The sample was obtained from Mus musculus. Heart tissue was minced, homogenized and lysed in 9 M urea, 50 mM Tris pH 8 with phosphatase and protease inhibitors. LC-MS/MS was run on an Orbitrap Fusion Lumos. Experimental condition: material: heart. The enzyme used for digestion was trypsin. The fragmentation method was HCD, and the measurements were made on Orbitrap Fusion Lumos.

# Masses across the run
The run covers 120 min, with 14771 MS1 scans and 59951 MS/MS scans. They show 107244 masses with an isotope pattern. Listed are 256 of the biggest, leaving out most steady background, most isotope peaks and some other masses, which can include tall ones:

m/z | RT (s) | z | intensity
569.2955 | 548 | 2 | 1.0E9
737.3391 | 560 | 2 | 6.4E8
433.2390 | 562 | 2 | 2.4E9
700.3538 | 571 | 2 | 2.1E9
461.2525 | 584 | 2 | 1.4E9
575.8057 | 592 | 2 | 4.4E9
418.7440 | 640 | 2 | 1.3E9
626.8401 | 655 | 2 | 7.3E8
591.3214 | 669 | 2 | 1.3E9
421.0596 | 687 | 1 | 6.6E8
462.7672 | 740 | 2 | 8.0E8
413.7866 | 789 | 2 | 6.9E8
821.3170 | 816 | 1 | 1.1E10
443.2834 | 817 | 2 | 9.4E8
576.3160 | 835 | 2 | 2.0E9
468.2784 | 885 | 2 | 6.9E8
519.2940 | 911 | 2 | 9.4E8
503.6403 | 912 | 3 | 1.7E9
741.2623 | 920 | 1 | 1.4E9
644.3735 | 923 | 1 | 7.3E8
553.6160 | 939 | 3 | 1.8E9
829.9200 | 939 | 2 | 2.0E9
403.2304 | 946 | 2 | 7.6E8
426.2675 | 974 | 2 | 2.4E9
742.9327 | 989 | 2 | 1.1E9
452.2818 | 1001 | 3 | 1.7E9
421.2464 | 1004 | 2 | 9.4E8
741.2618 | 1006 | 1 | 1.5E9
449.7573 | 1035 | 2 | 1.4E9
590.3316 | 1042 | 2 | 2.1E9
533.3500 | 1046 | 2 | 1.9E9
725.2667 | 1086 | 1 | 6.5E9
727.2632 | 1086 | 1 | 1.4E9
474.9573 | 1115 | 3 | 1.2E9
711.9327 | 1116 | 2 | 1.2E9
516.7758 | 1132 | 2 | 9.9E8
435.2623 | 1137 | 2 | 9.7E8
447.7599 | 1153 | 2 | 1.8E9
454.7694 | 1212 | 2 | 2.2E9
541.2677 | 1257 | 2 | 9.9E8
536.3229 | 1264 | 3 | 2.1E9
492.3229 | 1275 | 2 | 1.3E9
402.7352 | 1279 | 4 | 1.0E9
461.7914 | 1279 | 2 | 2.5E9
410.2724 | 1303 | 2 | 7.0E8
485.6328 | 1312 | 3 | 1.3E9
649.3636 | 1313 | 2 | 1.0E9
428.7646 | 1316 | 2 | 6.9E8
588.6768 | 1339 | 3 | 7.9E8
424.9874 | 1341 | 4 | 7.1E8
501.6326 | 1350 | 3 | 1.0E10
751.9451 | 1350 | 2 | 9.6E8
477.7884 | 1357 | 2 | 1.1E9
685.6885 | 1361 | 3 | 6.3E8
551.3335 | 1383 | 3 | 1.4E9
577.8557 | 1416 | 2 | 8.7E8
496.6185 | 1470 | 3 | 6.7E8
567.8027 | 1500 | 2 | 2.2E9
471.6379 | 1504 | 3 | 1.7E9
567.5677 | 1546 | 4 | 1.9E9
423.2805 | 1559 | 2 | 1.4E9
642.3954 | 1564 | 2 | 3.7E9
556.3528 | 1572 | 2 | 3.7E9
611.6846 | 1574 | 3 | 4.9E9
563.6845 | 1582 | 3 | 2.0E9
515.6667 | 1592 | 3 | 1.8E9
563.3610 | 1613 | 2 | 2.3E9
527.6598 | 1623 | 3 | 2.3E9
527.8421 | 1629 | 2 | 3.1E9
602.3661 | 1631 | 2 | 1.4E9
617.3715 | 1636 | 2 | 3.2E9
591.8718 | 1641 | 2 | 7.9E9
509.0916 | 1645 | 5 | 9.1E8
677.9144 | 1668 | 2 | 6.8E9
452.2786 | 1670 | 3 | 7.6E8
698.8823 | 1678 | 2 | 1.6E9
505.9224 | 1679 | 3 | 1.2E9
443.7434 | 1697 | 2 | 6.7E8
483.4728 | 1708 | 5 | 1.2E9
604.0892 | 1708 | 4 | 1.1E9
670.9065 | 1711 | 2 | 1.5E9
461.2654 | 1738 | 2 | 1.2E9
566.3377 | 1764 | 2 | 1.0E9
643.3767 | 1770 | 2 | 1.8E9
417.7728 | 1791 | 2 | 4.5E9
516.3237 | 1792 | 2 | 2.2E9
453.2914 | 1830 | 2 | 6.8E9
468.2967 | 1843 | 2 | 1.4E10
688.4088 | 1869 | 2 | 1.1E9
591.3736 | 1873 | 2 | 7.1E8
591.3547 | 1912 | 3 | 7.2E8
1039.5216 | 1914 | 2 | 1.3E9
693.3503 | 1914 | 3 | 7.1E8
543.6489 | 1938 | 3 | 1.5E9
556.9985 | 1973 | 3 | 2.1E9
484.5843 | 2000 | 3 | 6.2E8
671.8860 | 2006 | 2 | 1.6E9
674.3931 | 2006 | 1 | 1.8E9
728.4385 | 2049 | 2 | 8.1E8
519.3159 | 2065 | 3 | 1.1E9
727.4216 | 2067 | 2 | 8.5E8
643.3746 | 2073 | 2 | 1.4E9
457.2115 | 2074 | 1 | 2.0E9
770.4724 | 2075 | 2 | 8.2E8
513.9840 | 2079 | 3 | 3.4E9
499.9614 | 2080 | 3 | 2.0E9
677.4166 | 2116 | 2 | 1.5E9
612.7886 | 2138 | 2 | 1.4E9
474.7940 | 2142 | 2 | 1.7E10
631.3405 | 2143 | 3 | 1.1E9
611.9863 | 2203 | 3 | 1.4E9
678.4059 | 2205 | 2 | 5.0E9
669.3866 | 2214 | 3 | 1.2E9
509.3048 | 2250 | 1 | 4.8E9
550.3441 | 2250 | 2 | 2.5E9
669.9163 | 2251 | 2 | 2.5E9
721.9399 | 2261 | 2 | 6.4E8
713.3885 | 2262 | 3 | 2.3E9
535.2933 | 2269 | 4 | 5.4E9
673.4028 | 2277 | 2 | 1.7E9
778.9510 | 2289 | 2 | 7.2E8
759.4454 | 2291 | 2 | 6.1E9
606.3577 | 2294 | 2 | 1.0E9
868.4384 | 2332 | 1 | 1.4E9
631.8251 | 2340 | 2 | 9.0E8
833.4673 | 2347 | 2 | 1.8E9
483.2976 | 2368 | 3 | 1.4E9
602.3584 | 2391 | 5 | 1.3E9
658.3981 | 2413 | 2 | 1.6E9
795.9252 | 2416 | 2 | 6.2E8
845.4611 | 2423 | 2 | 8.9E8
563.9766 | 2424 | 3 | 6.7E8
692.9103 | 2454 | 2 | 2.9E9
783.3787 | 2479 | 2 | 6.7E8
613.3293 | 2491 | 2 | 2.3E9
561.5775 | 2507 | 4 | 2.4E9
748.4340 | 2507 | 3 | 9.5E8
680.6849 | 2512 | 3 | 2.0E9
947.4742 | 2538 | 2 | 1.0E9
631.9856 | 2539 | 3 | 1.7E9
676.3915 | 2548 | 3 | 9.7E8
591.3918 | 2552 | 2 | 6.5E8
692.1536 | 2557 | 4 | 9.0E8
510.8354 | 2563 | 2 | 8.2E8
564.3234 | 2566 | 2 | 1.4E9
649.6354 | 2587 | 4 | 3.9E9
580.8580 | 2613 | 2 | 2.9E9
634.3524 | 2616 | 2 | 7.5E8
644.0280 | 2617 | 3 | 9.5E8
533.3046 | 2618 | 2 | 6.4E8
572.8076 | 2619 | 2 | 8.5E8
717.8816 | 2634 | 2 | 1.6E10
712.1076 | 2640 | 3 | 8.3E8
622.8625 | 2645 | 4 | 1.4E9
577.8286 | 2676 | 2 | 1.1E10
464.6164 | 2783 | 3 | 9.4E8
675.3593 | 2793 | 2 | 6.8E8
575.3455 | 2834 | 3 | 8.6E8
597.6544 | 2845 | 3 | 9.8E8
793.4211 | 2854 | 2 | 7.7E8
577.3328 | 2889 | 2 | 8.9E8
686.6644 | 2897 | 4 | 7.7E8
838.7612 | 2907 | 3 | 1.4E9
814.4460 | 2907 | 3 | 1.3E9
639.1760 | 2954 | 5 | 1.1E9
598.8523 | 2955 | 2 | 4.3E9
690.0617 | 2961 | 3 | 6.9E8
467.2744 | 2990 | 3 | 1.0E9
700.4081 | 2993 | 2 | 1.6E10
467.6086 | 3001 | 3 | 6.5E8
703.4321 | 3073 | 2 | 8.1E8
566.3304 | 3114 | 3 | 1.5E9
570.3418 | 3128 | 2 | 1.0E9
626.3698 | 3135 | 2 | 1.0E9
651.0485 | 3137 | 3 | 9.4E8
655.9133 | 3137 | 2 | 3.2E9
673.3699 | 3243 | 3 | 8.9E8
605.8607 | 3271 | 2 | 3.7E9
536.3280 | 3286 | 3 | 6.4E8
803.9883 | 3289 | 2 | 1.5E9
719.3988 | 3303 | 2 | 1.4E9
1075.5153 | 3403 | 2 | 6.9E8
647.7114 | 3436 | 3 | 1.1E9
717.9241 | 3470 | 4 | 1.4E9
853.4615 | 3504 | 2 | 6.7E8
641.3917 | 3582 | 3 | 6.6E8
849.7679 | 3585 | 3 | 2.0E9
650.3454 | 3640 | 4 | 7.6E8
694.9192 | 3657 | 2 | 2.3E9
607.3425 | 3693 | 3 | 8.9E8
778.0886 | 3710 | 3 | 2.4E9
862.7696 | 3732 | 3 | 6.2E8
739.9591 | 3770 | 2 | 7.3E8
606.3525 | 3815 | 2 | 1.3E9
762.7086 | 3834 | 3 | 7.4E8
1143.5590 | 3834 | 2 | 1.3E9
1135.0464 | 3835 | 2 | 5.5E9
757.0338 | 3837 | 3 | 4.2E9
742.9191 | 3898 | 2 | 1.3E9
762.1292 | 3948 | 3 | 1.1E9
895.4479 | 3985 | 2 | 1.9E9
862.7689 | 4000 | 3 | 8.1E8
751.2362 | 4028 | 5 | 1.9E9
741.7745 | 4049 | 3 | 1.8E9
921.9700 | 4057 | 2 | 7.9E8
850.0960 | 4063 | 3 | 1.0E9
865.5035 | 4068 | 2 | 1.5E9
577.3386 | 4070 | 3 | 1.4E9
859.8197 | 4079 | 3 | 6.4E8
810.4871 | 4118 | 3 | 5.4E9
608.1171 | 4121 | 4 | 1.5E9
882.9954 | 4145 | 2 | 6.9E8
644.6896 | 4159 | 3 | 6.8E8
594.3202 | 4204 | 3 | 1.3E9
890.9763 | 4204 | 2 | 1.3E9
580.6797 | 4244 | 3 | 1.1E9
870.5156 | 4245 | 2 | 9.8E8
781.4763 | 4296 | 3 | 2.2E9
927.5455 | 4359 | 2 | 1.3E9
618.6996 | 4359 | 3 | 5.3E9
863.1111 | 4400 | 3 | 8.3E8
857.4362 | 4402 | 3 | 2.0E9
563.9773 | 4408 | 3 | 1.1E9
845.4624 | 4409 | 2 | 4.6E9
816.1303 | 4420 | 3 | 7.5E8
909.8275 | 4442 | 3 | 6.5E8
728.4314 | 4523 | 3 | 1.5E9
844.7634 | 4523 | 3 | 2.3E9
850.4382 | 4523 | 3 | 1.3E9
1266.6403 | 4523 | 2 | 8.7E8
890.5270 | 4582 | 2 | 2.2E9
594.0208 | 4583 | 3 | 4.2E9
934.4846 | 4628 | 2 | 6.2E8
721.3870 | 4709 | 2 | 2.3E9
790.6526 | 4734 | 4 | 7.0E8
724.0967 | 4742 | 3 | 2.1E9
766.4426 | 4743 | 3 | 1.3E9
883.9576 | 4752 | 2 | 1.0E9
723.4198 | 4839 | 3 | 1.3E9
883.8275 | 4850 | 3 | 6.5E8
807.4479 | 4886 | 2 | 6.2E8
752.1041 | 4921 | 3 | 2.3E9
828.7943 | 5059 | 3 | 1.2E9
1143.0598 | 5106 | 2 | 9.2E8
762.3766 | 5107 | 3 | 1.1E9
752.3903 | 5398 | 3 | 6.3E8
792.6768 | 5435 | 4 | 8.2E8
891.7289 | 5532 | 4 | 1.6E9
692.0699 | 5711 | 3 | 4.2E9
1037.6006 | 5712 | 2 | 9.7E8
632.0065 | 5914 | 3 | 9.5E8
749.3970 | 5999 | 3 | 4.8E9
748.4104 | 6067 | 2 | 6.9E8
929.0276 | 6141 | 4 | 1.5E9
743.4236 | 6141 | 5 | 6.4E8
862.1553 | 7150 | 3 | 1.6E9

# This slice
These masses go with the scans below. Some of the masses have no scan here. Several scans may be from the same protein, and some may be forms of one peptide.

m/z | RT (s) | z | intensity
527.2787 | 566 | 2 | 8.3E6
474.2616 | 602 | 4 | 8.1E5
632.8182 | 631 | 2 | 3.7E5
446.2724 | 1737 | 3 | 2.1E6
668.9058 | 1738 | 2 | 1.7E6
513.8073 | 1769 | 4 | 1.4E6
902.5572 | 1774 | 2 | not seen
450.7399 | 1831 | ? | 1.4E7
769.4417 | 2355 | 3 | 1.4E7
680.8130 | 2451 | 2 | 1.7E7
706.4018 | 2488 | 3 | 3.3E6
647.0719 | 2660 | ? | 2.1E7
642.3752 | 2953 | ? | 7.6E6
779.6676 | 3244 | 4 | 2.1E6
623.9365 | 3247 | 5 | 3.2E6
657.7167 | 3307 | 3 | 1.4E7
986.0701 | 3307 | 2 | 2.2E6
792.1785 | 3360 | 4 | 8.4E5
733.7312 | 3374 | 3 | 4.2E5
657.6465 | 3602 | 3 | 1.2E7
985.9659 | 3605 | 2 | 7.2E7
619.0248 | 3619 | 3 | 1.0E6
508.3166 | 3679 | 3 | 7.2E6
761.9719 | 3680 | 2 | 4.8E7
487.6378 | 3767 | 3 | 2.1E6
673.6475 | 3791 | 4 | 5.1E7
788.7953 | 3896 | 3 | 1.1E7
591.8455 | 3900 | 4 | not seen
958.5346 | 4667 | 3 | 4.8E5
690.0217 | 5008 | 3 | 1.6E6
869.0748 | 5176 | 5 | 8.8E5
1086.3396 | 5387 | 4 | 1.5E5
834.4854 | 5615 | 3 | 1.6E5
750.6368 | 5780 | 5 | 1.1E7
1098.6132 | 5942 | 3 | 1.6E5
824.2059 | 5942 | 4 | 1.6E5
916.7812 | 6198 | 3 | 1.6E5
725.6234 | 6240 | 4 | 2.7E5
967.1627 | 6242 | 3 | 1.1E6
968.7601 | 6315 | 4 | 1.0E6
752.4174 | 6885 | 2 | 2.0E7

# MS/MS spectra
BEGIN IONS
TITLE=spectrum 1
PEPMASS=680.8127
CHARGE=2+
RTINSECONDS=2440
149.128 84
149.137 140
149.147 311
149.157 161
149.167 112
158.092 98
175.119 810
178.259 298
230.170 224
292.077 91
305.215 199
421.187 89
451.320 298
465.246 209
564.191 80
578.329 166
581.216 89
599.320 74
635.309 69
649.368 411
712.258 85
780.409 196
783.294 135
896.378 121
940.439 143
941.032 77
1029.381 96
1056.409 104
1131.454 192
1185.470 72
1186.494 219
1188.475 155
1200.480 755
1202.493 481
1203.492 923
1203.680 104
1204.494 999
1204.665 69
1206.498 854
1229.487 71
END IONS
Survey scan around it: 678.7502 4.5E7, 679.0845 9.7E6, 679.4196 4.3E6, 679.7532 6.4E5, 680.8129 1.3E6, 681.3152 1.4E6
Top hit: [TMTpro]-C[Carbamidomethyl]IAMC[Carbamidomethyl]MDR, almost certain
Fragment assignments: 175.12 -> y1 | 421.19 -> y3 | 581.22 -> y4 | 712.26 -> y5 | 783.29 -> y6 | 896.38 -> y7 | 465.25 -> b1 | 578.33 -> b2 | 649.37 -> b3 | 780.41 -> b4 | 940.44 -> b5 | 1186.49 -> b7 | 158.09 -> y1-NH3 | 564.19 -> y4-NH3 | 305.22 -> cleaved tag

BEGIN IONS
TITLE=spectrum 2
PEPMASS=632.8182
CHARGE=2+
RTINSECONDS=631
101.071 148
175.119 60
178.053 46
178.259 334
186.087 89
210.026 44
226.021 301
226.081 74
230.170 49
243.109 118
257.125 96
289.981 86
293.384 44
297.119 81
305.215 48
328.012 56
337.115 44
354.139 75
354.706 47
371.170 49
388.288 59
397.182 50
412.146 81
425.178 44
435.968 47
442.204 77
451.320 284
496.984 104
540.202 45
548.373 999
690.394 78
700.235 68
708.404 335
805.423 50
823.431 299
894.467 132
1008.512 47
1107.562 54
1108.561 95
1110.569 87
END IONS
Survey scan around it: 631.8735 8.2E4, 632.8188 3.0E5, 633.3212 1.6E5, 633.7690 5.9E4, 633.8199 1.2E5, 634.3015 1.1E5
Top hit: GAQNADC[Carbamidomethyl]PK[TMTpro], almost certain
Fragment assignments: 451.32 -> y1 | 548.37 -> y2 | 708.40 -> y3 | 823.43 -> y4 | 894.47 -> y5 | 1008.51 -> y6 | 257.13 -> b3 | 371.17 -> b4 | 442.20 -> b5 | 690.39 -> y3-H2O | 805.42 -> y4-H2O | 354.14 -> b4-NH3 | 425.18 -> b5-NH3 | 540.20 -> b6-NH3 | 700.24 -> b7-NH3 | 101.07 -> a2 | 186.09 -> internal-NA | 243.11 -> internal-QN | 305.22 -> cleaved tag

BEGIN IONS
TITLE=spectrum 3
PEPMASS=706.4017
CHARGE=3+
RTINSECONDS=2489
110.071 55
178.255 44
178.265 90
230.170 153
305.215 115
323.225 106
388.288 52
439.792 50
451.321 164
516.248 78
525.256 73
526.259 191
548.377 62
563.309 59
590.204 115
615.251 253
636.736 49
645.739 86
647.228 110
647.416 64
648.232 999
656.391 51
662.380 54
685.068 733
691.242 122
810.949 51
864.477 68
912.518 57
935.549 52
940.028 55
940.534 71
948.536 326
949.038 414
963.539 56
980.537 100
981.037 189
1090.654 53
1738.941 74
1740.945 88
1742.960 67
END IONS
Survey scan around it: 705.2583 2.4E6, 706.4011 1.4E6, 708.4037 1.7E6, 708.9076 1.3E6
Top hit: [TMTpro]-SGNVTTVM[Oxidation]ETIGRK[TMTpro], highly likely
Fragment assignments: 451.32 -> y1 | 439.79 -> y5²⁺ | 563.31 -> b3 | 662.38 -> b4 | 864.48 -> b6 | 963.54 -> b7 | 647.42 -> y3-NH3 | 1090.65 -> y7-CH4SO | 935.55 -> a7 | 685.07 -> precursor-CH4SO³⁺ | 305.22 -> cleaved tag

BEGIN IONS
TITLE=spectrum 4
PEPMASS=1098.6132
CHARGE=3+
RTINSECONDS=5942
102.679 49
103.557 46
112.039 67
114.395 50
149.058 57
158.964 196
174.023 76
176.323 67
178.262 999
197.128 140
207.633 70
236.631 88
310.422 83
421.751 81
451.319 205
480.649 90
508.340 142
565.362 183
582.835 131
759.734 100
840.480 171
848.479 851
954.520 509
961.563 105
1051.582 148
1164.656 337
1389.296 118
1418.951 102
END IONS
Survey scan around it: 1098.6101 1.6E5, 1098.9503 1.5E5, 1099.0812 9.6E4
Top hit: [TMTpro]-SLYTANPLPVATTGVDLDVTLPGEGGK[TMTpro], highly likely
Fragment assignments: 451.32 -> y1 | 508.34 -> y2 | 565.36 -> y3 | 848.48 -> y6 | 961.56 -> y7 | 840.48 -> b5 | 954.52 -> b6 | 1051.58 -> b7 | 1164.66 -> b8 | 197.13 -> internal-PV

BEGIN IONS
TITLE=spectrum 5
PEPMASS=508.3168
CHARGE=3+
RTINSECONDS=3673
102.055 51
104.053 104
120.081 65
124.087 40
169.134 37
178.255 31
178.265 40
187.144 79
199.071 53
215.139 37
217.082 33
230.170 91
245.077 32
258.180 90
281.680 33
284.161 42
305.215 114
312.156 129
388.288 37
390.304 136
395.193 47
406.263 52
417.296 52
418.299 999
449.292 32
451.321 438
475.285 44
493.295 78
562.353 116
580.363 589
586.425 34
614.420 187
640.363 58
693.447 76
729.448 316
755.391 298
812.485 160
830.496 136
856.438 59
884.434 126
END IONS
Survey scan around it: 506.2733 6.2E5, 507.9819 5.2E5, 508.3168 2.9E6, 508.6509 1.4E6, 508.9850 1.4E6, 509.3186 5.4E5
Top hit: [TMTpro]-IPVDTLEK[TMTpro], almost certain
Fragment assignments: 451.32 -> y1 | 580.36 -> y2 | 693.45 -> y3 | 418.30 -> b1 | 614.42 -> b3 | 729.45 -> b4 | 830.50 -> b5 | 562.35 -> y2-H2O | 281.68 -> y2-H2O²⁺ | 812.49 -> b5-H2O | 390.30 -> a1 | 586.43 -> a3 | 187.14 -> internal-TL-CO | 199.07 -> internal-DT-H2O | 215.14 -> internal-TL | 217.08 -> internal-DT | 312.16 -> internal-PVD | 102.06 -> immonium E | 305.22 -> cleaved tag

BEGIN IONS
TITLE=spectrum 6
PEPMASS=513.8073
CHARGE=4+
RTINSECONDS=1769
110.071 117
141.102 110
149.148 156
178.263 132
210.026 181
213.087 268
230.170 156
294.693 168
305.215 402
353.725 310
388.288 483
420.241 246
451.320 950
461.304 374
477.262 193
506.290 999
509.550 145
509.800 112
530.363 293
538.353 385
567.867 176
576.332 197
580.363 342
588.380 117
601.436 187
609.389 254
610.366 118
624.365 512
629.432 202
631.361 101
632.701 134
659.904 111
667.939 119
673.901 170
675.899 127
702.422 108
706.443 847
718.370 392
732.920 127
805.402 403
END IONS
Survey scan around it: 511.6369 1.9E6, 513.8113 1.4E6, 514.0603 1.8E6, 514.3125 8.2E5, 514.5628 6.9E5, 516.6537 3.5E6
Top hit: [TMTpro]-N[Deamidated]GVNDIK[TMTpro]NHK[TMTpro], almost certain
Fragment assignments: 451.32 -> y1 | 588.38 -> y2 | 294.69 -> y2²⁺ | 702.42 -> y3 | 567.87 -> y4²⁺ | 420.24 -> b1 | 477.26 -> b2 | 576.33 -> b3 | 805.40 -> b5 | 675.90 -> b7²⁺ | 732.92 -> b8²⁺ | 509.55 -> precursor-NH3⁴⁺ | 110.07 -> immonium H | 305.22 -> cleaved tag | 509.80 -> precursor-NH3⁴⁺ isotope

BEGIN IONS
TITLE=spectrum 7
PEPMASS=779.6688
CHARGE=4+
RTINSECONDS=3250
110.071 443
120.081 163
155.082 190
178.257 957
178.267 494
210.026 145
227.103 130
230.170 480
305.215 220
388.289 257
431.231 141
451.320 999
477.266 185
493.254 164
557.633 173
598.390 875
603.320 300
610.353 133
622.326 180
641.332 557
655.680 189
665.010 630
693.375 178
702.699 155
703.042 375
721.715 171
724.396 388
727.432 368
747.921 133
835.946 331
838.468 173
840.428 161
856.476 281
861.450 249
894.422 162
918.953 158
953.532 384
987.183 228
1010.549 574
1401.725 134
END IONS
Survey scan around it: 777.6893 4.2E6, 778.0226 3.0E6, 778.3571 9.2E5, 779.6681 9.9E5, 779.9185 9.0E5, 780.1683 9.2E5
Top hit: [TMTpro]-ASFNHFDK[TMTpro]DHGGALGPEEFK[TMTpro], almost certain
Fragment assignments: 451.32 -> y1 | 598.39 -> y2 | 727.43 -> y3 | 856.48 -> y4 | 953.53 -> y5 | 477.27 -> y5²⁺ | 1010.55 -> y6 | 610.35 -> b3 | 724.40 -> b4 | 861.45 -> b5 | 431.23 -> b5²⁺ | 835.95 -> b9²⁺ | 557.63 -> b9³⁺ | 603.32 -> b10³⁺ | 622.33 -> b11³⁺ | 641.33 -> b12³⁺ | 665.01 -> b13³⁺ | 721.72 -> b15³⁺ | 838.47 -> y4-H2O | 155.08 -> internal-GP | 227.10 -> internal-PE | 110.07 -> immonium H | 120.08 -> immonium F | 305.22 -> cleaved tag

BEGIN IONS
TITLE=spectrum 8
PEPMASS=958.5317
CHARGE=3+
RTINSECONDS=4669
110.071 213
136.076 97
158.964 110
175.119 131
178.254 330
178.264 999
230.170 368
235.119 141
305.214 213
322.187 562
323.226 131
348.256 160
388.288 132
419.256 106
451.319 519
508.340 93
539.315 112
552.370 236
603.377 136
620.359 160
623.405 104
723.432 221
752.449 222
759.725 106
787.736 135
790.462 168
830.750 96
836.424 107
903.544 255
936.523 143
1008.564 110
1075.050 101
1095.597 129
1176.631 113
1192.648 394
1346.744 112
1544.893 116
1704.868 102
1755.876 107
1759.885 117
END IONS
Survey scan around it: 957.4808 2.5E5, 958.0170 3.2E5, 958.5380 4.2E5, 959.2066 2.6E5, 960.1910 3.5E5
Top hit: [TMTpro]-TVDLGLTGDLGVVHPSLGDSANK[TMTpro], almost certain
Fragment assignments: 451.32 -> y1 | 723.43 -> y4 | 1008.56 -> y7 | 1095.60 -> y8 | 1192.65 -> y9 | 620.36 -> b3 | 790.46 -> b5 | 903.54 -> b6 | 1346.74 -> b11 | 1544.89 -> b13 | 110.07 -> immonium H | 305.21 -> cleaved tag

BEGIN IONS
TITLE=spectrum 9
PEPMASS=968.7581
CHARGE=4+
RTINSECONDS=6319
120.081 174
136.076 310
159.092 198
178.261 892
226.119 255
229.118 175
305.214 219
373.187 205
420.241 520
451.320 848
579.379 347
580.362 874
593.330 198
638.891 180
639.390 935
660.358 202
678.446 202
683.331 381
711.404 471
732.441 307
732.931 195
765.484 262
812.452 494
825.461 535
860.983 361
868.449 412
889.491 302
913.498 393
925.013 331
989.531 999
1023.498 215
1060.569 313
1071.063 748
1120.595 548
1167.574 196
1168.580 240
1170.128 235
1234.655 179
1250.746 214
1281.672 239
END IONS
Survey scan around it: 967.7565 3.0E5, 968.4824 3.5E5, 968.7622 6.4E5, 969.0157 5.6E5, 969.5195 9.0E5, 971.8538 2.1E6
Top hit: [TMTpro]-DPTNIK[TMTpro]WGEAGAEYVVESTGVFTTMEK[TMTpro], highly likely
Fragment assignments: 451.32 -> y1 | 580.36 -> y2 | 711.40 -> y3 | 812.45 -> y4 | 913.50 -> y5 | 1060.57 -> y6 | 420.24 -> b1 | 639.39 -> b6²⁺ | 825.46 -> b9²⁺ | 860.98 -> b10²⁺ | 889.49 -> b11²⁺ | 925.01 -> b12²⁺ | 989.53 -> b13²⁺ | 1071.06 -> b14²⁺ | 1120.60 -> b15²⁺ | 1170.13 -> b16²⁺ | 1234.66 -> b17²⁺ | 1167.57 -> y19-H2O²⁺ | 229.12 -> internal-VE | 120.08 -> immonium F | 136.08 -> immonium Y | 159.09 -> immonium W | 305.21 -> cleaved tag
Probable co-eluting peptide: [TMTpro]-DM[Oxidation]DLIDVNEAFAPQFLSVQK[TMTpro] [z=3] - 579.38 -> y2 | 678.45 -> y3 | 765.48 -> y4 | 1023.50 -> b6 | 1250.75 -> y8

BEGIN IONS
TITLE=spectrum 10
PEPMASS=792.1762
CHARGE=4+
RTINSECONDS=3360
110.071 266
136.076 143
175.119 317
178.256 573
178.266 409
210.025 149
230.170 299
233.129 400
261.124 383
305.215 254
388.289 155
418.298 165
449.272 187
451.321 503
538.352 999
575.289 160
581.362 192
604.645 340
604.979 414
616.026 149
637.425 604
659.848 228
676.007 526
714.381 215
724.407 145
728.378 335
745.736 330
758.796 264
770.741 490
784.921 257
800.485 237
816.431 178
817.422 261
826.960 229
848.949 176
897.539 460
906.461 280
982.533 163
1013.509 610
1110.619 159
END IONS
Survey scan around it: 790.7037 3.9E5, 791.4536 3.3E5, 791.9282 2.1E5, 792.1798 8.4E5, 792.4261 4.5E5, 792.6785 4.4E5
Top hit: [TMTpro]-LYHAHTYQHLQDVDIEPYVSK[TMTpro] with an M+1 precursor, almost certain
Fragment assignments: 451.32 -> y1 | 538.35 -> y2 | 637.43 -> y3 | 800.49 -> y4 | 897.54 -> y5 | 449.27 -> y5²⁺ | 816.43 -> y18³⁺ | 418.30 -> b1 | 581.36 -> b2 | 659.85 -> b8²⁺ | 728.38 -> b9²⁺ | 784.92 -> b10²⁺ | 848.95 -> b11²⁺ | 906.46 -> b12²⁺ | 604.65 -> b12³⁺ | 1013.51 -> b14²⁺ | 676.01 -> b14³⁺ | 233.13 -> internal-PY-CO | 261.12 -> internal-PY | 110.07 -> immonium H | 136.08 -> immonium Y | 305.22 -> cleaved tag | 604.98 -> b12³⁺ isotope

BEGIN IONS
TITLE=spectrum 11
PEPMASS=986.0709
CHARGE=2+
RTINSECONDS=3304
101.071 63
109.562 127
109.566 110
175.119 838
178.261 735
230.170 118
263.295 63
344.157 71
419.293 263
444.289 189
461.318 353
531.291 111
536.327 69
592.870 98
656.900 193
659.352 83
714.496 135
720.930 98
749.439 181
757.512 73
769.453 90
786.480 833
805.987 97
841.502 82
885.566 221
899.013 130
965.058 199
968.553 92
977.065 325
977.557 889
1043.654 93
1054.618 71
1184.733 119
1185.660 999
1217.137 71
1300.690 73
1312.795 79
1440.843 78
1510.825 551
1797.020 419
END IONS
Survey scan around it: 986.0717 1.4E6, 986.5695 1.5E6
Top hit: [TMTpro]-RPLDSVVLQQGLADR, almost certain
Fragment assignments: 175.12 -> y1 | 531.29 -> y5 | 659.35 -> y6 | 1185.66 -> y11 | 1300.69 -> y12 | 1510.83 -> y14 | 461.32 -> b1 | 786.48 -> b4 | 536.33 -> b7²⁺ | 1184.73 -> b8 | 592.87 -> b8²⁺ | 1312.80 -> b9 | 656.90 -> b9²⁺ | 1440.84 -> b10 | 720.93 -> b10²⁺ | 749.44 -> b11²⁺ | 805.99 -> b12²⁺ | 841.50 -> b13²⁺ | 1797.02 -> b14 | 899.01 -> b14²⁺ | 344.16 -> y3-NH3 | 769.45 -> b4-NH3 | 1054.62 -> b7-NH3 | 977.07 -> precursor-H2O²⁺ | 977.56 -> precursor-NH3²⁺ | 101.07 -> immonium Q

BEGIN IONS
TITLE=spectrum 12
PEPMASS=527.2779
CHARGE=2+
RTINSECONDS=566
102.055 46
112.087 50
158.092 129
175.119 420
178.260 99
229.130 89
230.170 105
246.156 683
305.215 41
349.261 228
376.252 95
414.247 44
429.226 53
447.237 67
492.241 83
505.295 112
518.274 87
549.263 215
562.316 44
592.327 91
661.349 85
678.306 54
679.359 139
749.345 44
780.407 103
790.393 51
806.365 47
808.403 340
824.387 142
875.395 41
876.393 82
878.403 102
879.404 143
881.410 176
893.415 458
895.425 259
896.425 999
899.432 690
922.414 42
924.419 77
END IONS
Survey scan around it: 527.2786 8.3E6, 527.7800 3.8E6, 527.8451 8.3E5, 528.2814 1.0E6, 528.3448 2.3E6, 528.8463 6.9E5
Top hit: [TMTpro]-AESSEAR, almost certain
Fragment assignments: 175.12 -> y1 | 246.16 -> y2 | 549.26 -> y5 | 678.31 -> y6 | 376.25 -> b1 | 505.30 -> b2 | 592.33 -> b3 | 679.36 -> b4 | 808.40 -> b5 | 158.09 -> y1-NH3 | 229.13 -> y2-NH3 | 661.35 -> b4-H2O | 790.39 -> b5-H2O | 780.41 -> a5 | 518.27 -> precursor-H2O²⁺ | 102.06 -> immonium E | 112.09 -> immonium R-NH3 | 305.22 -> cleaved tag

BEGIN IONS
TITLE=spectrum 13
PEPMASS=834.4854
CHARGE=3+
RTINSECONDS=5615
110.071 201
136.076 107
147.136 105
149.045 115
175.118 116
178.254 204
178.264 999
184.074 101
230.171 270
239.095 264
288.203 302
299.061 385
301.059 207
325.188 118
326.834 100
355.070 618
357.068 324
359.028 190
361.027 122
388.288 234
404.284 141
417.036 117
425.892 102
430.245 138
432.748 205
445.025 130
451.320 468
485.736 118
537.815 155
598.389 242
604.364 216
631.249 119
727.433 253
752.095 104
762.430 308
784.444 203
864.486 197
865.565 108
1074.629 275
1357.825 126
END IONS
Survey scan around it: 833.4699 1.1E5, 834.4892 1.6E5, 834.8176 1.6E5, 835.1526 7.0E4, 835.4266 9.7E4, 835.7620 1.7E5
Top hit: [TMTpro]-VAETGPLNLIDPIHEFK[TMTpro], almost certain
Fragment assignments: 451.32 -> y1 | 598.39 -> y2 | 727.43 -> y3 | 864.49 -> y4 | 432.75 -> y4²⁺ | 1074.63 -> y6 | 537.82 -> y6²⁺ | 404.28 -> b1 | 604.36 -> b3 | 762.43 -> b5 | 325.19 -> internal-PLN | 110.07 -> immonium H

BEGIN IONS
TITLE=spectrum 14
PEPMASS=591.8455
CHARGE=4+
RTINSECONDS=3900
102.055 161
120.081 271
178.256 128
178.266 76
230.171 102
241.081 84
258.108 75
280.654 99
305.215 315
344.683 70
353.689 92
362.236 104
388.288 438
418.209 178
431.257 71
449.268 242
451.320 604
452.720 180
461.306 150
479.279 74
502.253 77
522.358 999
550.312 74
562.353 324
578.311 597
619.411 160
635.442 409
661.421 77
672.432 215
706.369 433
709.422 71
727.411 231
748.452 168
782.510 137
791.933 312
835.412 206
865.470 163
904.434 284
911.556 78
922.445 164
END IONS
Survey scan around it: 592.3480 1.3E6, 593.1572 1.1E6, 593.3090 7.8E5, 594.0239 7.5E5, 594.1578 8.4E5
Top hit: [TMTpro]-GSEQESVK[TMTpro]EFLAK[TMTpro], almost certain
Fragment assignments: 451.32 -> y1 | 522.36 -> y2 | 635.44 -> y3 | 782.51 -> y4 | 911.56 -> y5 | 672.43 -> y6²⁺ | 362.24 -> b1 | 449.27 -> b2 | 578.31 -> b3 | 706.37 -> b4 | 835.41 -> b5 | 922.45 -> b6 | 727.41 -> b8²⁺ | 791.93 -> b9²⁺ | 865.47 -> b10²⁺ | 431.26 -> b2-H2O | 904.43 -> b6-H2O | 550.31 -> a3 | 258.11 -> internal-EQ | 562.35 -> internal-K[TMTpro]E | 619.41 -> internal-SVK[TMTpro] | 661.42 -> internal-VK[TMTpro]E | 709.42 -> internal-K[TMTpro]EF | 748.45 -> internal-ESVK[TMTpro] | 102.06 -> immonium E | 120.08 -> immonium F | 305.22 -> cleaved tag

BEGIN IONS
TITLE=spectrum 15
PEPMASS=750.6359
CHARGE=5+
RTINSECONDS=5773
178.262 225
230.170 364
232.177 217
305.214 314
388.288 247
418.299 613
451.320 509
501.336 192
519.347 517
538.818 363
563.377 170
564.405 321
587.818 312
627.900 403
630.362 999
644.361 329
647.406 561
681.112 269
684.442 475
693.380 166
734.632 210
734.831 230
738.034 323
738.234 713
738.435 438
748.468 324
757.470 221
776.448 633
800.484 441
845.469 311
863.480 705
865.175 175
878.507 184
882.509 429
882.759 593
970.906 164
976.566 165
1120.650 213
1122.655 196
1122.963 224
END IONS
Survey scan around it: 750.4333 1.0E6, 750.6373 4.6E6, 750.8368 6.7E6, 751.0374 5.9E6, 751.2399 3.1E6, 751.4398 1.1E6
Top hit: none found

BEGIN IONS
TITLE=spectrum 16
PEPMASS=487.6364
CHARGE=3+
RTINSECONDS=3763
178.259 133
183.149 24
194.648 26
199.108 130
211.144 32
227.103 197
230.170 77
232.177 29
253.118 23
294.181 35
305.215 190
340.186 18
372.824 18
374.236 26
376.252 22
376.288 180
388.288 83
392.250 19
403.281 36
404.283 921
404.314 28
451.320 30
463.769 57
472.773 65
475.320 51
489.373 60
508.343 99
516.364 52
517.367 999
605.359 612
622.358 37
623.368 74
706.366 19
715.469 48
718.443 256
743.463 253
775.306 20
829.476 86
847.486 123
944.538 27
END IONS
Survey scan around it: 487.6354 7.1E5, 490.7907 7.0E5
Top hit: [TMTpro]-VIPELN[Ammonia-loss]GK[TMTpro], more likely than not
Fragment assignments: 451.32 -> y1 | 508.34 -> y2 | 605.36 -> y3 | 718.44 -> y4 | 847.49 -> y5 | 944.54 -> y6 | 472.77 -> y6²⁺ | 404.28 -> b1 | 517.37 -> b2 | 743.46 -> b4 | 829.48 -> y5-H2O | 463.77 -> y6-H2O²⁺ | 376.29 -> a1 | 489.37 -> a2 | 715.47 -> a4 | 183.15 -> internal-IP-CO | 199.11 -> internal-PE-CO | 211.14 -> internal-IP | 227.10 -> internal-PE | 340.19 -> internal-IPE | 305.22 -> cleaved tag

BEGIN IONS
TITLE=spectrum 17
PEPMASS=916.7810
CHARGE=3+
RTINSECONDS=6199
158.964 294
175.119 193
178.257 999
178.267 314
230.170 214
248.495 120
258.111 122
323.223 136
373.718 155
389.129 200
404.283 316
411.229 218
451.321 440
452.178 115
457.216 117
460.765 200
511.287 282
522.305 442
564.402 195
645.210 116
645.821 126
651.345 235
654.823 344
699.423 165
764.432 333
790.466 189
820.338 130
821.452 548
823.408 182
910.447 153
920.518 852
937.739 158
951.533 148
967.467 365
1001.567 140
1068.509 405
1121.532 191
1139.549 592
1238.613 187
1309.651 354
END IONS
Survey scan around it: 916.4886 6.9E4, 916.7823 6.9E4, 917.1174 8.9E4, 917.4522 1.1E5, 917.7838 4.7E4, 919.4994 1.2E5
Top hit: [TMTpro]-VSC[Carbamidomethyl]LGVTDDGMAVATGSWDSFLR, almost certain
Fragment assignments: 175.12 -> y1 | 522.31 -> y4 | 823.41 -> y6 | 910.45 -> y7 | 967.47 -> y8 | 1068.51 -> y9 | 1139.55 -> y10 | 1238.61 -> y11 | 1309.65 -> y12 | 404.28 -> b1 | 651.35 -> b3 | 764.43 -> b4 | 821.45 -> b5 | 920.52 -> b6 | 1121.53 -> y10-H2O | 389.13 -> internal-TDDG

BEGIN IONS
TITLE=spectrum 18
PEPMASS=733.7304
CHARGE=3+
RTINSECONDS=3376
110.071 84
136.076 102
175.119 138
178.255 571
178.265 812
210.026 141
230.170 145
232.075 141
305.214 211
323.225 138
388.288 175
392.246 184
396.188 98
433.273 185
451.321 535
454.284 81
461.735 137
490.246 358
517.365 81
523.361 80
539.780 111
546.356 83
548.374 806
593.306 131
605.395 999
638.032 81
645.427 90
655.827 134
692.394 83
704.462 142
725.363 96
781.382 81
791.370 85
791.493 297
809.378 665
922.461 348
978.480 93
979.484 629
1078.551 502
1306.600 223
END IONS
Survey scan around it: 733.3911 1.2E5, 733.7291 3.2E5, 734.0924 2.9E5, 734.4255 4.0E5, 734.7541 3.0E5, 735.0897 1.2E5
Top hit: [TMTpro]-QC[Carbamidomethyl]SELGVC[Carbamidomethyl]AVSVGPK[TMTpro], almost certain
Fragment assignments: 451.32 -> y1 | 548.37 -> y2 | 605.40 -> y3 | 704.46 -> y4 | 791.49 -> y5 | 433.27 -> b1 | 593.31 -> b2 | 809.38 -> b4 | 922.46 -> b5 | 979.48 -> b6 | 1078.55 -> b7 | 791.37 -> b4-H2O | 781.38 -> a4 | 232.08 -> internal-C[Carbamidomethyl]A | 305.21 -> cleaved tag

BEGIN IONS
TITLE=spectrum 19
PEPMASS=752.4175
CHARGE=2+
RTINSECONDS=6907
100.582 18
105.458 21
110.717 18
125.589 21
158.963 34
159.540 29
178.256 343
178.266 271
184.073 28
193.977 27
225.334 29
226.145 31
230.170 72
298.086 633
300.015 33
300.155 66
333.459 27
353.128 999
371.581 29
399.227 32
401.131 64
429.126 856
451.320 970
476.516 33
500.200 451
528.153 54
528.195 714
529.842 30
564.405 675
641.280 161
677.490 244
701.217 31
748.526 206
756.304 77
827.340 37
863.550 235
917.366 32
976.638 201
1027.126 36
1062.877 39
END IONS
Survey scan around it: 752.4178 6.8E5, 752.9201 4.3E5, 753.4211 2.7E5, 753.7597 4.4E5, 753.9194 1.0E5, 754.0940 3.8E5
Top hit: no reliable match

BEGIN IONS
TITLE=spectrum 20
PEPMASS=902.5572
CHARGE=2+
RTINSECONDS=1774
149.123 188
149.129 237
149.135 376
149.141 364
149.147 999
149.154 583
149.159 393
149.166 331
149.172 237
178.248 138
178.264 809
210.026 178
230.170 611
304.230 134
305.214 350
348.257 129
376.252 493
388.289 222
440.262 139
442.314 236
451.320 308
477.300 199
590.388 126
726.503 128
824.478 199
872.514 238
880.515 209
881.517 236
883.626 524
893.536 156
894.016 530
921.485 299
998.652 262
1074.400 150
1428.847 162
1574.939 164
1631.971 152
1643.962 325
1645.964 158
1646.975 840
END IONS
Top hit: [TMTpro]-ATLSEDK[TMTpro]K[TMTpro], almost certain
Fragment assignments: 451.32 -> y1 | 883.63 -> y2 | 998.65 -> y3 | 1428.85 -> y7 | 376.25 -> b1 | 477.30 -> b2 | 590.39 -> b3 | 921.49 -> b6 | 348.26 -> a1 | 305.21 -> cleaved tag

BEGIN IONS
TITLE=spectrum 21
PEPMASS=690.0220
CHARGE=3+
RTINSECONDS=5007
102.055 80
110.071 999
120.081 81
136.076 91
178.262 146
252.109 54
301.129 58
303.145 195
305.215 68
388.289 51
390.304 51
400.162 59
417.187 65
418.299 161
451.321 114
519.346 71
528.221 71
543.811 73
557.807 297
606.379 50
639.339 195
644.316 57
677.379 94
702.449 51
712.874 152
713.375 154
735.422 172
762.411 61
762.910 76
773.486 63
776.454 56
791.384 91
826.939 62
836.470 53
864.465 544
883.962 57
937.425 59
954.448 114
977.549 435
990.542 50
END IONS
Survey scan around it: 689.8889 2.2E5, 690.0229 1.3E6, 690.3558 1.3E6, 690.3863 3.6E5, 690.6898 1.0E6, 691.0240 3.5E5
Top hit: not identified

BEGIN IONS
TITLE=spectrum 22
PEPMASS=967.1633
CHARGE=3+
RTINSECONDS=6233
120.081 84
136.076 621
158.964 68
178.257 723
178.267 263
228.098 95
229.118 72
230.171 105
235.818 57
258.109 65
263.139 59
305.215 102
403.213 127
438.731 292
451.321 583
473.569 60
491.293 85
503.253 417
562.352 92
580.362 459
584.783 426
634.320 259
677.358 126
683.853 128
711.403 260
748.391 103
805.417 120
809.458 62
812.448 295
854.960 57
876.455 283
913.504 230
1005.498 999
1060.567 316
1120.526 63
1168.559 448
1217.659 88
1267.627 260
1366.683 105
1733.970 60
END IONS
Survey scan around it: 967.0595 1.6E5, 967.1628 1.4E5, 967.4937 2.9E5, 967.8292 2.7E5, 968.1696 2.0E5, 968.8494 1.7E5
Compared with scan 9, this peptide measures about 972.54 Da lighter. Recurring here: scan 9's y1, y2, y3, y4, y5 and y6.
Top hit: [TMTpro]-WGEAGAEYVVESTGVFTTMEK[TMTpro], almost certain
Fragment assignments: 451.32 -> y1 | 580.36 -> y2 | 711.40 -> y3 | 812.45 -> y4 | 913.50 -> y5 | 1060.57 -> y6 | 491.29 -> b1 | 677.36 -> b3 | 748.39 -> b4 | 805.42 -> b5 | 876.46 -> b6 | 1005.50 -> b7 | 1168.56 -> b8 | 1267.63 -> b9 | 1366.68 -> b10 | 562.35 -> y2-H2O | 229.12 -> internal-VE | 258.11 -> internal-GEA | 263.14 -> internal-YV | 120.08 -> immonium F | 136.08 -> immonium Y | 305.22 -> cleaved tag

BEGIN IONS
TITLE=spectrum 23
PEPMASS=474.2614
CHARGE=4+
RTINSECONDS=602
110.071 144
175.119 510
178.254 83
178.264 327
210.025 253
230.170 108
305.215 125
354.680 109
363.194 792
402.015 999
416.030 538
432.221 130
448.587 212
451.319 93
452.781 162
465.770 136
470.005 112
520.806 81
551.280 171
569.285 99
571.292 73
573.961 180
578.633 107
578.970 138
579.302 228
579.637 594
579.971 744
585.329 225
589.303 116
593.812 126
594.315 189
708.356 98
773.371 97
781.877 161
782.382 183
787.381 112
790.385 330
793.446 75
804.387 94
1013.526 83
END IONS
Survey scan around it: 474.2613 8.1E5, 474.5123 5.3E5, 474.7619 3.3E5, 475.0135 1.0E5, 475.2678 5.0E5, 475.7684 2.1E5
Top hit: [TMTpro]-MDK[TMTpro]GEHRQER, almost certain
Fragment assignments: 175.12 -> y1 | 432.22 -> y3 | 363.19 -> y5²⁺ | 448.59 -> y8³⁺ | 551.28 -> b2 | 520.81 -> b4²⁺ | 585.33 -> b5²⁺ | 571.29 -> y4-NH3 | 708.36 -> y5-NH3 | 354.68 -> y5-NH3²⁺ | 470.01 -> precursor-NH3⁴⁺ | 110.07 -> immonium H | 305.22 -> cleaved tag

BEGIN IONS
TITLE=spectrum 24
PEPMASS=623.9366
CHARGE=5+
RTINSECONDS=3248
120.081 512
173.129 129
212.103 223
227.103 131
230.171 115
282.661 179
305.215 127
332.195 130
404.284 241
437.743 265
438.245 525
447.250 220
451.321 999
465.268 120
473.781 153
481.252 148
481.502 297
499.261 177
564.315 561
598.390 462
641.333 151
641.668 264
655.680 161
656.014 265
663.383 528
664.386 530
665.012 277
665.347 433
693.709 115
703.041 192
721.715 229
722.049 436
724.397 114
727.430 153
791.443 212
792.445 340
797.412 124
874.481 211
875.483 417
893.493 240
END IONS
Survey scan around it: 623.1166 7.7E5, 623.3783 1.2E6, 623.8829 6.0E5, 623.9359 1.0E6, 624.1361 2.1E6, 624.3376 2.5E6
The same neutral mass as scan 7, in a different charge state and at about the same time. The peaks in common include that scan's b4, b12³⁺, b13³⁺, b15³⁺, y1, y2 and y3.
Top hit: [TMTpro]-ASFNHFDK[TMTpro]DHGGALGPEEFK[TMTpro], highly likely
Fragment assignments: 451.32 -> y1 | 598.39 -> y2 | 727.43 -> y3 | 724.40 -> b4 | 641.33 -> b12³⁺ | 665.01 -> b13³⁺ | 721.72 -> b15³⁺ | 120.08 -> immonium F | 305.22 -> cleaved tag | 641.67 -> b12³⁺ isotope | 665.35 -> b13³⁺ isotope | 722.05 -> b15³⁺ isotope

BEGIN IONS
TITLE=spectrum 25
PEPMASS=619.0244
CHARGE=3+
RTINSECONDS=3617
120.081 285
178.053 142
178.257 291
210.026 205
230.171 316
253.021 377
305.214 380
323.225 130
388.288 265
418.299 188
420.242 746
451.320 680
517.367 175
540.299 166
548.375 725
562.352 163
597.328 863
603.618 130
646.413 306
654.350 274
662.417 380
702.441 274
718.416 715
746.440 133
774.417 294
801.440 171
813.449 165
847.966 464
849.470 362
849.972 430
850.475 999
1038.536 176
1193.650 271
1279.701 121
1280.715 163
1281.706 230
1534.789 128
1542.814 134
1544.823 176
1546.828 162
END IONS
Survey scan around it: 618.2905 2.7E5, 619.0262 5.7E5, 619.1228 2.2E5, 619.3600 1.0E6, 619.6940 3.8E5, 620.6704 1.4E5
Top hit: [TMTpro]-DIREFIDNPK[TMTpro], highly likely
Fragment assignments: 451.32 -> y1 | 548.38 -> y2 | 662.42 -> y3 | 718.42 -> y9²⁺ | 420.24 -> b1 | 1193.65 -> b7 | 597.33 -> b7²⁺ | 654.35 -> b8²⁺ | 801.44 -> b4-NH3 | 120.08 -> immonium F | 305.21 -> cleaved tag

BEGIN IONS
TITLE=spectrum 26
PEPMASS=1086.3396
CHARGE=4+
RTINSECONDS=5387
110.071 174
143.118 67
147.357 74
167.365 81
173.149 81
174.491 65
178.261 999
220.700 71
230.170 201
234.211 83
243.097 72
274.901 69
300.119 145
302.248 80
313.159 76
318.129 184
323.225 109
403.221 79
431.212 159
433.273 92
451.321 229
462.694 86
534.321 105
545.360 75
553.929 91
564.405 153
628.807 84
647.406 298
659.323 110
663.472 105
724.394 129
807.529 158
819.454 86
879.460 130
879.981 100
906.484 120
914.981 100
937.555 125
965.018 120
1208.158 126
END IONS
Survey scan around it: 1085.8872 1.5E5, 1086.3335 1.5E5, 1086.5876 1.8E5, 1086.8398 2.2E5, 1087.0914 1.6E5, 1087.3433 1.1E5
Top hit: [TMTpro]-QTIGN[Deamidated]SC[Carbamidomethyl]GTIGLIHAVANNQDK[TMTpro]LEFEDGSVLK[TMTpro], highly likely
Fragment assignments: 451.32 -> y1 | 564.41 -> y2 | 663.47 -> y3 | 807.53 -> y5 | 1208.16 -> y16²⁺ | 433.27 -> b1 | 534.32 -> b2 | 647.41 -> b3 | 819.45 -> b5 | 906.48 -> b6 | 879.46 -> b14²⁺ | 914.98 -> b15²⁺ | 110.07 -> immonium H

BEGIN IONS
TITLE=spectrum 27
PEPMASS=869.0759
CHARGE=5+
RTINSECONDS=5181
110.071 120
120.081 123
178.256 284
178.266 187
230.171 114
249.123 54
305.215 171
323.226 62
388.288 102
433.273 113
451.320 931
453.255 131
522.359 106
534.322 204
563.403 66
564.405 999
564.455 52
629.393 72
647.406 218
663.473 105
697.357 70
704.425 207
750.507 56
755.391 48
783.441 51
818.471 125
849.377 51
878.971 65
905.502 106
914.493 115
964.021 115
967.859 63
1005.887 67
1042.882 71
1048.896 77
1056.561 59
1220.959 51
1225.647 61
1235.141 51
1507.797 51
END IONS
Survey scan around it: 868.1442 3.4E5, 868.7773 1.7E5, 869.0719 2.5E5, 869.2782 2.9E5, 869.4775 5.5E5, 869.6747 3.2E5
Relative to scan 26, this peptide measures about 0.99 Da lighter. The peaks in common include that scan's b1, b2, b3, y1, y2 and y3. Shifted by that mass, divided by the ion's charge: that scan's b5 to 818.47, b6 to 905.50, b14²⁺ to 878.97, b15²⁺ to 914.49.
Top hit: [TMTpro]-QTIGNSC[Carbamidomethyl]GTIGLIHAVANNQDK[TMTpro]LEFEDGSVLK[TMTpro], almost certain
Fragment assignments: 451.32 -> y1 | 564.41 -> y2 | 663.47 -> y3 | 750.51 -> y4 | 433.27 -> b1 | 534.32 -> b2 | 647.41 -> b3 | 704.43 -> b4 | 818.47 -> b5 | 905.50 -> b6 | 878.97 -> b14²⁺ | 914.49 -> b15²⁺ | 964.02 -> b16²⁺ | 1056.56 -> b18²⁺ | 967.86 -> b22³⁺ | 629.39 -> b3-H2O | 110.07 -> immonium H | 120.08 -> immonium F | 305.22 -> cleaved tag

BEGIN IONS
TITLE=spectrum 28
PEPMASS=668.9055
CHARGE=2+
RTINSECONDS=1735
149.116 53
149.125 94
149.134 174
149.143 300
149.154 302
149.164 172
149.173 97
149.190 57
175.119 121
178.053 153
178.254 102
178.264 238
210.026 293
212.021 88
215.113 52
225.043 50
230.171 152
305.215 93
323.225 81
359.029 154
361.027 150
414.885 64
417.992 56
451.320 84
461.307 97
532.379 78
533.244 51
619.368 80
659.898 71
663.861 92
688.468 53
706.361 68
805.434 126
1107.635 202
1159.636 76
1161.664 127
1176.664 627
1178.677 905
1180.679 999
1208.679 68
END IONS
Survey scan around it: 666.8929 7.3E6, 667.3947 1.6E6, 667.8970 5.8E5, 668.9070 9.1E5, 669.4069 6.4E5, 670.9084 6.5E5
Top hit: VK[TMTpro]VGVNGFGR, highly likely
Fragment assignments: 175.12 -> y1 | 706.36 -> y7 | 805.43 -> y8 | 619.37 -> y9²⁺ | 532.38 -> b2 | 688.47 -> b4 | 215.11 -> y2-NH3 | 533.24 -> y5-NH3 | 659.90 -> precursor-H2O²⁺ | 305.22 -> cleaved tag

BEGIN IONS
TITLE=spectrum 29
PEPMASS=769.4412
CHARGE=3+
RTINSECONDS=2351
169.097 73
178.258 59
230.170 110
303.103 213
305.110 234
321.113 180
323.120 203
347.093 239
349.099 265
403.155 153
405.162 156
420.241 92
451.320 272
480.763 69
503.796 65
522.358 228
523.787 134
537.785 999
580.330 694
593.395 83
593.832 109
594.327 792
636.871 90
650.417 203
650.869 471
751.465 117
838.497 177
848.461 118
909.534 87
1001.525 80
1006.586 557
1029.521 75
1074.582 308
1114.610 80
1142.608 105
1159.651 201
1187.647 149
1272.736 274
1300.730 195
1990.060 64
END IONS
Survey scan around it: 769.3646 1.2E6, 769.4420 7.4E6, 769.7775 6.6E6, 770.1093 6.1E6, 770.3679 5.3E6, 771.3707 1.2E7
Top hit: [TMTpro]-DGRGAAQNIIPASTGAAK[TMTpro], almost certain
Fragment assignments: 451.32 -> y1 | 522.36 -> y2 | 593.40 -> y3 | 650.42 -> y4 | 751.47 -> y5 | 838.50 -> y6 | 909.53 -> y7 | 1006.59 -> y8 | 503.80 -> y8²⁺ | 420.24 -> b1 | 480.76 -> b7²⁺ | 537.79 -> b8²⁺ | 1187.65 -> b9 | 594.33 -> b9²⁺ | 1300.73 -> b10 | 650.87 -> b10²⁺ | 848.46 -> b15-H2O²⁺ | 1159.65 -> a9 | 1272.74 -> a10 | 169.10 -> internal-PA

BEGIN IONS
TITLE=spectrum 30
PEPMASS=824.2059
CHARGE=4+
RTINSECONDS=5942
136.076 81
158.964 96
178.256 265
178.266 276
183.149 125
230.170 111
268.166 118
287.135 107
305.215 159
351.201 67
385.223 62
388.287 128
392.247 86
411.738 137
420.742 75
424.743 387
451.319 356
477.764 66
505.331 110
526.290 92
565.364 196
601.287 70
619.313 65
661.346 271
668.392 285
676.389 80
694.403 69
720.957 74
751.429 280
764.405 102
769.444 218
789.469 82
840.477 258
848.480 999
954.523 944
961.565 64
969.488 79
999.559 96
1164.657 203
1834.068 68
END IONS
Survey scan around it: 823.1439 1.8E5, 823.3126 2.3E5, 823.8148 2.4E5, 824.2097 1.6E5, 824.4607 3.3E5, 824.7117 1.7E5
Same neutral mass as scan 4, at another charge and at about the same time. Recurring here: that scan's b5, b6, b8, y1, y3, y6 and y7.
Top hit: [TMTpro]-SLYTANPLPVATTGVDLDVTLPGEGGK[TMTpro], almost certain
Fragment assignments: 451.32 -> y1 | 565.36 -> y3 | 694.40 -> y4 | 751.43 -> y5 | 848.48 -> y6 | 424.74 -> y6²⁺ | 961.57 -> y7 | 392.25 -> b1 | 505.33 -> b2 | 668.39 -> b3 | 769.44 -> b4 | 840.48 -> b5 | 954.52 -> b6 | 1164.66 -> b8 | 676.39 -> y4-H2O | 268.17 -> internal-PVA | 287.14 -> internal-TAN | 136.08 -> immonium Y | 305.22 -> cleaved tag

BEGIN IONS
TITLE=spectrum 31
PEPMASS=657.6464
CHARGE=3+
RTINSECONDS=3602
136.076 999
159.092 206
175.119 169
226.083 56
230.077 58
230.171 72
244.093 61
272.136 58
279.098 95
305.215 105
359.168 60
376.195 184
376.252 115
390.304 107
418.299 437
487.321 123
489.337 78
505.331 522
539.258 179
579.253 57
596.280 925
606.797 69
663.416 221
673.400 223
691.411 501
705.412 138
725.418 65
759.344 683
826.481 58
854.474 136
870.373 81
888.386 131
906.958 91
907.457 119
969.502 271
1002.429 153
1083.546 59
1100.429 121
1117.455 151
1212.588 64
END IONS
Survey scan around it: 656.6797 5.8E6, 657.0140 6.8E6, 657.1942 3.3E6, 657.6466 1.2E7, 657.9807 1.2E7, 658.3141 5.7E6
Top hit: [TMTpro]-ISWYDNEYGYSNR, almost certain
Fragment assignments: 175.12 -> y1 | 376.20 -> y3 | 539.26 -> y4 | 596.28 -> y5 | 759.34 -> y6 | 888.39 -> y7 | 1002.43 -> y8 | 1117.46 -> y9 | 418.30 -> b1 | 505.33 -> b2 | 691.41 -> b3 | 854.47 -> b4 | 969.50 -> b5 | 1083.55 -> b6 | 1212.59 -> b7 | 272.14 -> y2-NH3 | 359.17 -> y3-NH3 | 579.25 -> y5-NH3 | 870.37 -> y7-H2O | 1100.43 -> y9-NH3 | 487.32 -> b2-H2O | 673.40 -> b3-H2O | 390.30 -> a1 | 663.42 -> a3 | 826.48 -> a4 | 226.08 -> internal-NE-H2O | 230.08 -> internal-DN | 244.09 -> internal-NE | 279.10 -> internal-YD | 136.08 -> immonium Y | 159.09 -> immonium W | 305.22 -> cleaved tag

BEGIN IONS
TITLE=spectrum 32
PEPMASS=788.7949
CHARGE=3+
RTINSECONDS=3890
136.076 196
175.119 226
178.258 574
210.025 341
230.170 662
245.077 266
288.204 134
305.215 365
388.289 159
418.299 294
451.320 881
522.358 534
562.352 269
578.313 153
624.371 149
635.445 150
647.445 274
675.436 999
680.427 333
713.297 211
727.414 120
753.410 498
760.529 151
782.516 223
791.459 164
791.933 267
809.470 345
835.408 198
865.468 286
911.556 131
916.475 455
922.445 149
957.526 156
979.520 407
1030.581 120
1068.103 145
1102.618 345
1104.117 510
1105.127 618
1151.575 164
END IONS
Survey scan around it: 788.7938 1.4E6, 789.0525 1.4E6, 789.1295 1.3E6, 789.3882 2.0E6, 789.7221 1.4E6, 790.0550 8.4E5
Same neutral mass as scan 14, in a different charge state and at about the same time. Shared peaks include scan 14's b8²⁺, b9²⁺, b10²⁺, y1, y2, y3, y4 and y5.
Top hit: [TMTpro]-GSEQESVK[TMTpro]EFLAK[TMTpro], almost certain
Fragment assignments: 451.32 -> y1 | 522.36 -> y2 | 635.45 -> y3 | 782.52 -> y4 | 911.56 -> y5 | 578.31 -> b3 | 835.41 -> b5 | 922.45 -> b6 | 727.41 -> b8²⁺ | 791.93 -> b9²⁺ | 865.47 -> b10²⁺ | 957.53 -> b12²⁺ | 305.22 -> cleaved tag

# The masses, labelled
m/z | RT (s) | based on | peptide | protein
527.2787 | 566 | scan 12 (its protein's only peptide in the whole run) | [TMTpro]-AESSEAR | Psmd9 (rests on one peptide)
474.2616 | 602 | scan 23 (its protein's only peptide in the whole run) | [TMTpro]-MDK[TMTpro]GEHRQER | Ewsr1 (rests on one peptide)
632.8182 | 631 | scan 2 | GAQNADC[Carbamidomethyl]PK[TMTpro] | Asrgl1
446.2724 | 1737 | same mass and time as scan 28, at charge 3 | VK[TMTpro]VGVNGFGR | Gapdh
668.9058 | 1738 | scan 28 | VK[TMTpro]VGVNGFGR | Gapdh
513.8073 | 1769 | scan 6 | [TMTpro]-N[Deamidated]GVNDIK[TMTpro]NHK[TMTpro] | Prkaca
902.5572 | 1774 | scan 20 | [TMTpro]-ATLSEDK[TMTpro]K[TMTpro] | Acad9
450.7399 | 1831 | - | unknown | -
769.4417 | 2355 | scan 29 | [TMTpro]-DGRGAAQNIIPASTGAAK[TMTpro] | Gapdh
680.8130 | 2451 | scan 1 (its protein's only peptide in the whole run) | [TMTpro]-C[Carbamidomethyl]IAMC[Carbamidomethyl]MDR | Timm13 (rests on one peptide)
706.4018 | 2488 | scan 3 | [TMTpro]-SGNVTTVM[Oxidation]ETIGRK[TMTpro] | Acad9
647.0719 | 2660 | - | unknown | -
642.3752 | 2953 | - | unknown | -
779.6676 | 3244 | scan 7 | [TMTpro]-ASFNHFDK[TMTpro]DHGGALGPEEFK[TMTpro] | Actn4
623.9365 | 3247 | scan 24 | [TMTpro]-ASFNHFDK[TMTpro]DHGGALGPEEFK[TMTpro] | Actn4
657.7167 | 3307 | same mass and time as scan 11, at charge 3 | [TMTpro]-RPLDSVVLQQGLADR | Bcs1l
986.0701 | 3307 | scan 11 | [TMTpro]-RPLDSVVLQQGLADR | Bcs1l
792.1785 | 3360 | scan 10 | [TMTpro]-LYHAHTYQHLQDVDIEPYVSK[TMTpro] with an M+1 precursor | Spag9
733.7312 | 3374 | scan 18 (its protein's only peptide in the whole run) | [TMTpro]-QC[Carbamidomethyl]SELGVC[Carbamidomethyl]AVSVGPK[TMTpro] | Nfkb2 (rests on one peptide)
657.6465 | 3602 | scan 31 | [TMTpro]-ISWYDNEYGYSNR | Gapdh
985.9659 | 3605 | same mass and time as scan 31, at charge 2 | [TMTpro]-ISWYDNEYGYSNR | Gapdh
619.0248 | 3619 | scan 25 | [TMTpro]-DIREFIDNPK[TMTpro] | Bcs1l
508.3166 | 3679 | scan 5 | [TMTpro]-IPVDTLEK[TMTpro] | Acad9
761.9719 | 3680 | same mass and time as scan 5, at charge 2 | [TMTpro]-IPVDTLEK[TMTpro] | Acad9
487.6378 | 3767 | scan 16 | [TMTpro]-VIPELN[Ammonia-loss]GK[TMTpro] (uncertain) | Gapdh, if the peptide is right
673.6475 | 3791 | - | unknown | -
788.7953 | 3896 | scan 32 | [TMTpro]-GSEQESVK[TMTpro]EFLAK[TMTpro] | Prkaca
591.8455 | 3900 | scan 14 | [TMTpro]-GSEQESVK[TMTpro]EFLAK[TMTpro] | Prkaca
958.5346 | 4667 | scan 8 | [TMTpro]-TVDLGLTGDLGVVHPSLGDSANK[TMTpro] | Acad9
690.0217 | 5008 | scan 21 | unknown | -
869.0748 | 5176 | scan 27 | [TMTpro]-QTIGNSC[Carbamidomethyl]GTIGLIHAVANNQDK[TMTpro]LEFEDGSVLK[TMTpro] | Uchl1
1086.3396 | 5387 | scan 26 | [TMTpro]-QTIGN[Deamidated]SC[Carbamidomethyl]GTIGLIHAVANNQDK[TMTpro]LEFEDGSVLK[TMTpro] | Uchl1
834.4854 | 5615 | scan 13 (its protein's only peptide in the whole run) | [TMTpro]-VAETGPLNLIDPIHEFK[TMTpro] | Samd9l (rests on one peptide)
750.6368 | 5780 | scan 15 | unknown | -
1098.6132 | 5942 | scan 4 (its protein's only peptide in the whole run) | [TMTpro]-SLYTANPLPVATTGVDLDVTLPGEGGK[TMTpro] | Ago3 (rests on one peptide)
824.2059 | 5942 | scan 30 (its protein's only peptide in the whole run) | [TMTpro]-SLYTANPLPVATTGVDLDVTLPGEGGK[TMTpro] | Ago3 (rests on one peptide)
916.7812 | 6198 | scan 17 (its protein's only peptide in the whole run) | [TMTpro]-VSC[Carbamidomethyl]LGVTDDGMAVATGSWDSFLR | Gnb4 (rests on one peptide)
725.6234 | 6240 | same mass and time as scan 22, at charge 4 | [TMTpro]-WGEAGAEYVVESTGVFTTMEK[TMTpro] | Gapdh
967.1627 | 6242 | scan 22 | [TMTpro]-WGEAGAEYVVESTGVFTTMEK[TMTpro] | Gapdh
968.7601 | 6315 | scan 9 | [TMTpro]-DPTNIK[TMTpro]WGEAGAEYVVESTGVFTTMEK[TMTpro] | Gapdh
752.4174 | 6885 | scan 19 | unknown | -

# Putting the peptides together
- Scans 3, 5, 8 and 20: 4 peptides of Complex I assembly factor ACAD9, mitochondrial (Acad9, Q8JZN5). These scans cover residues 97-104, 200-207, 461-474 and 482-504 of its 625 residues.
- Scans 6, 14 and 32: 2 peptides of cAMP-dependent protein kinase catalytic subunit alpha (Prkaca, P05132). These scans cover residues 10-22 and 287-296 of its 351 residues.
- Scans 9, 22, 28, 29 and 31: 5 peptides of Glyceraldehyde-3-phosphate dehydrogenase (Gapdh, P16858). These scans cover residues 2-11, 79-105, 196-213 and 309-321 of its 333 residues. Scan 16 may belong here too.
- Scans 11 and 25: 2 peptides of Mitochondrial chaperone BCS1 (Bcs1l, Q9CZP5). These scans cover residues 186-200 and 204-213 of its 418 residues.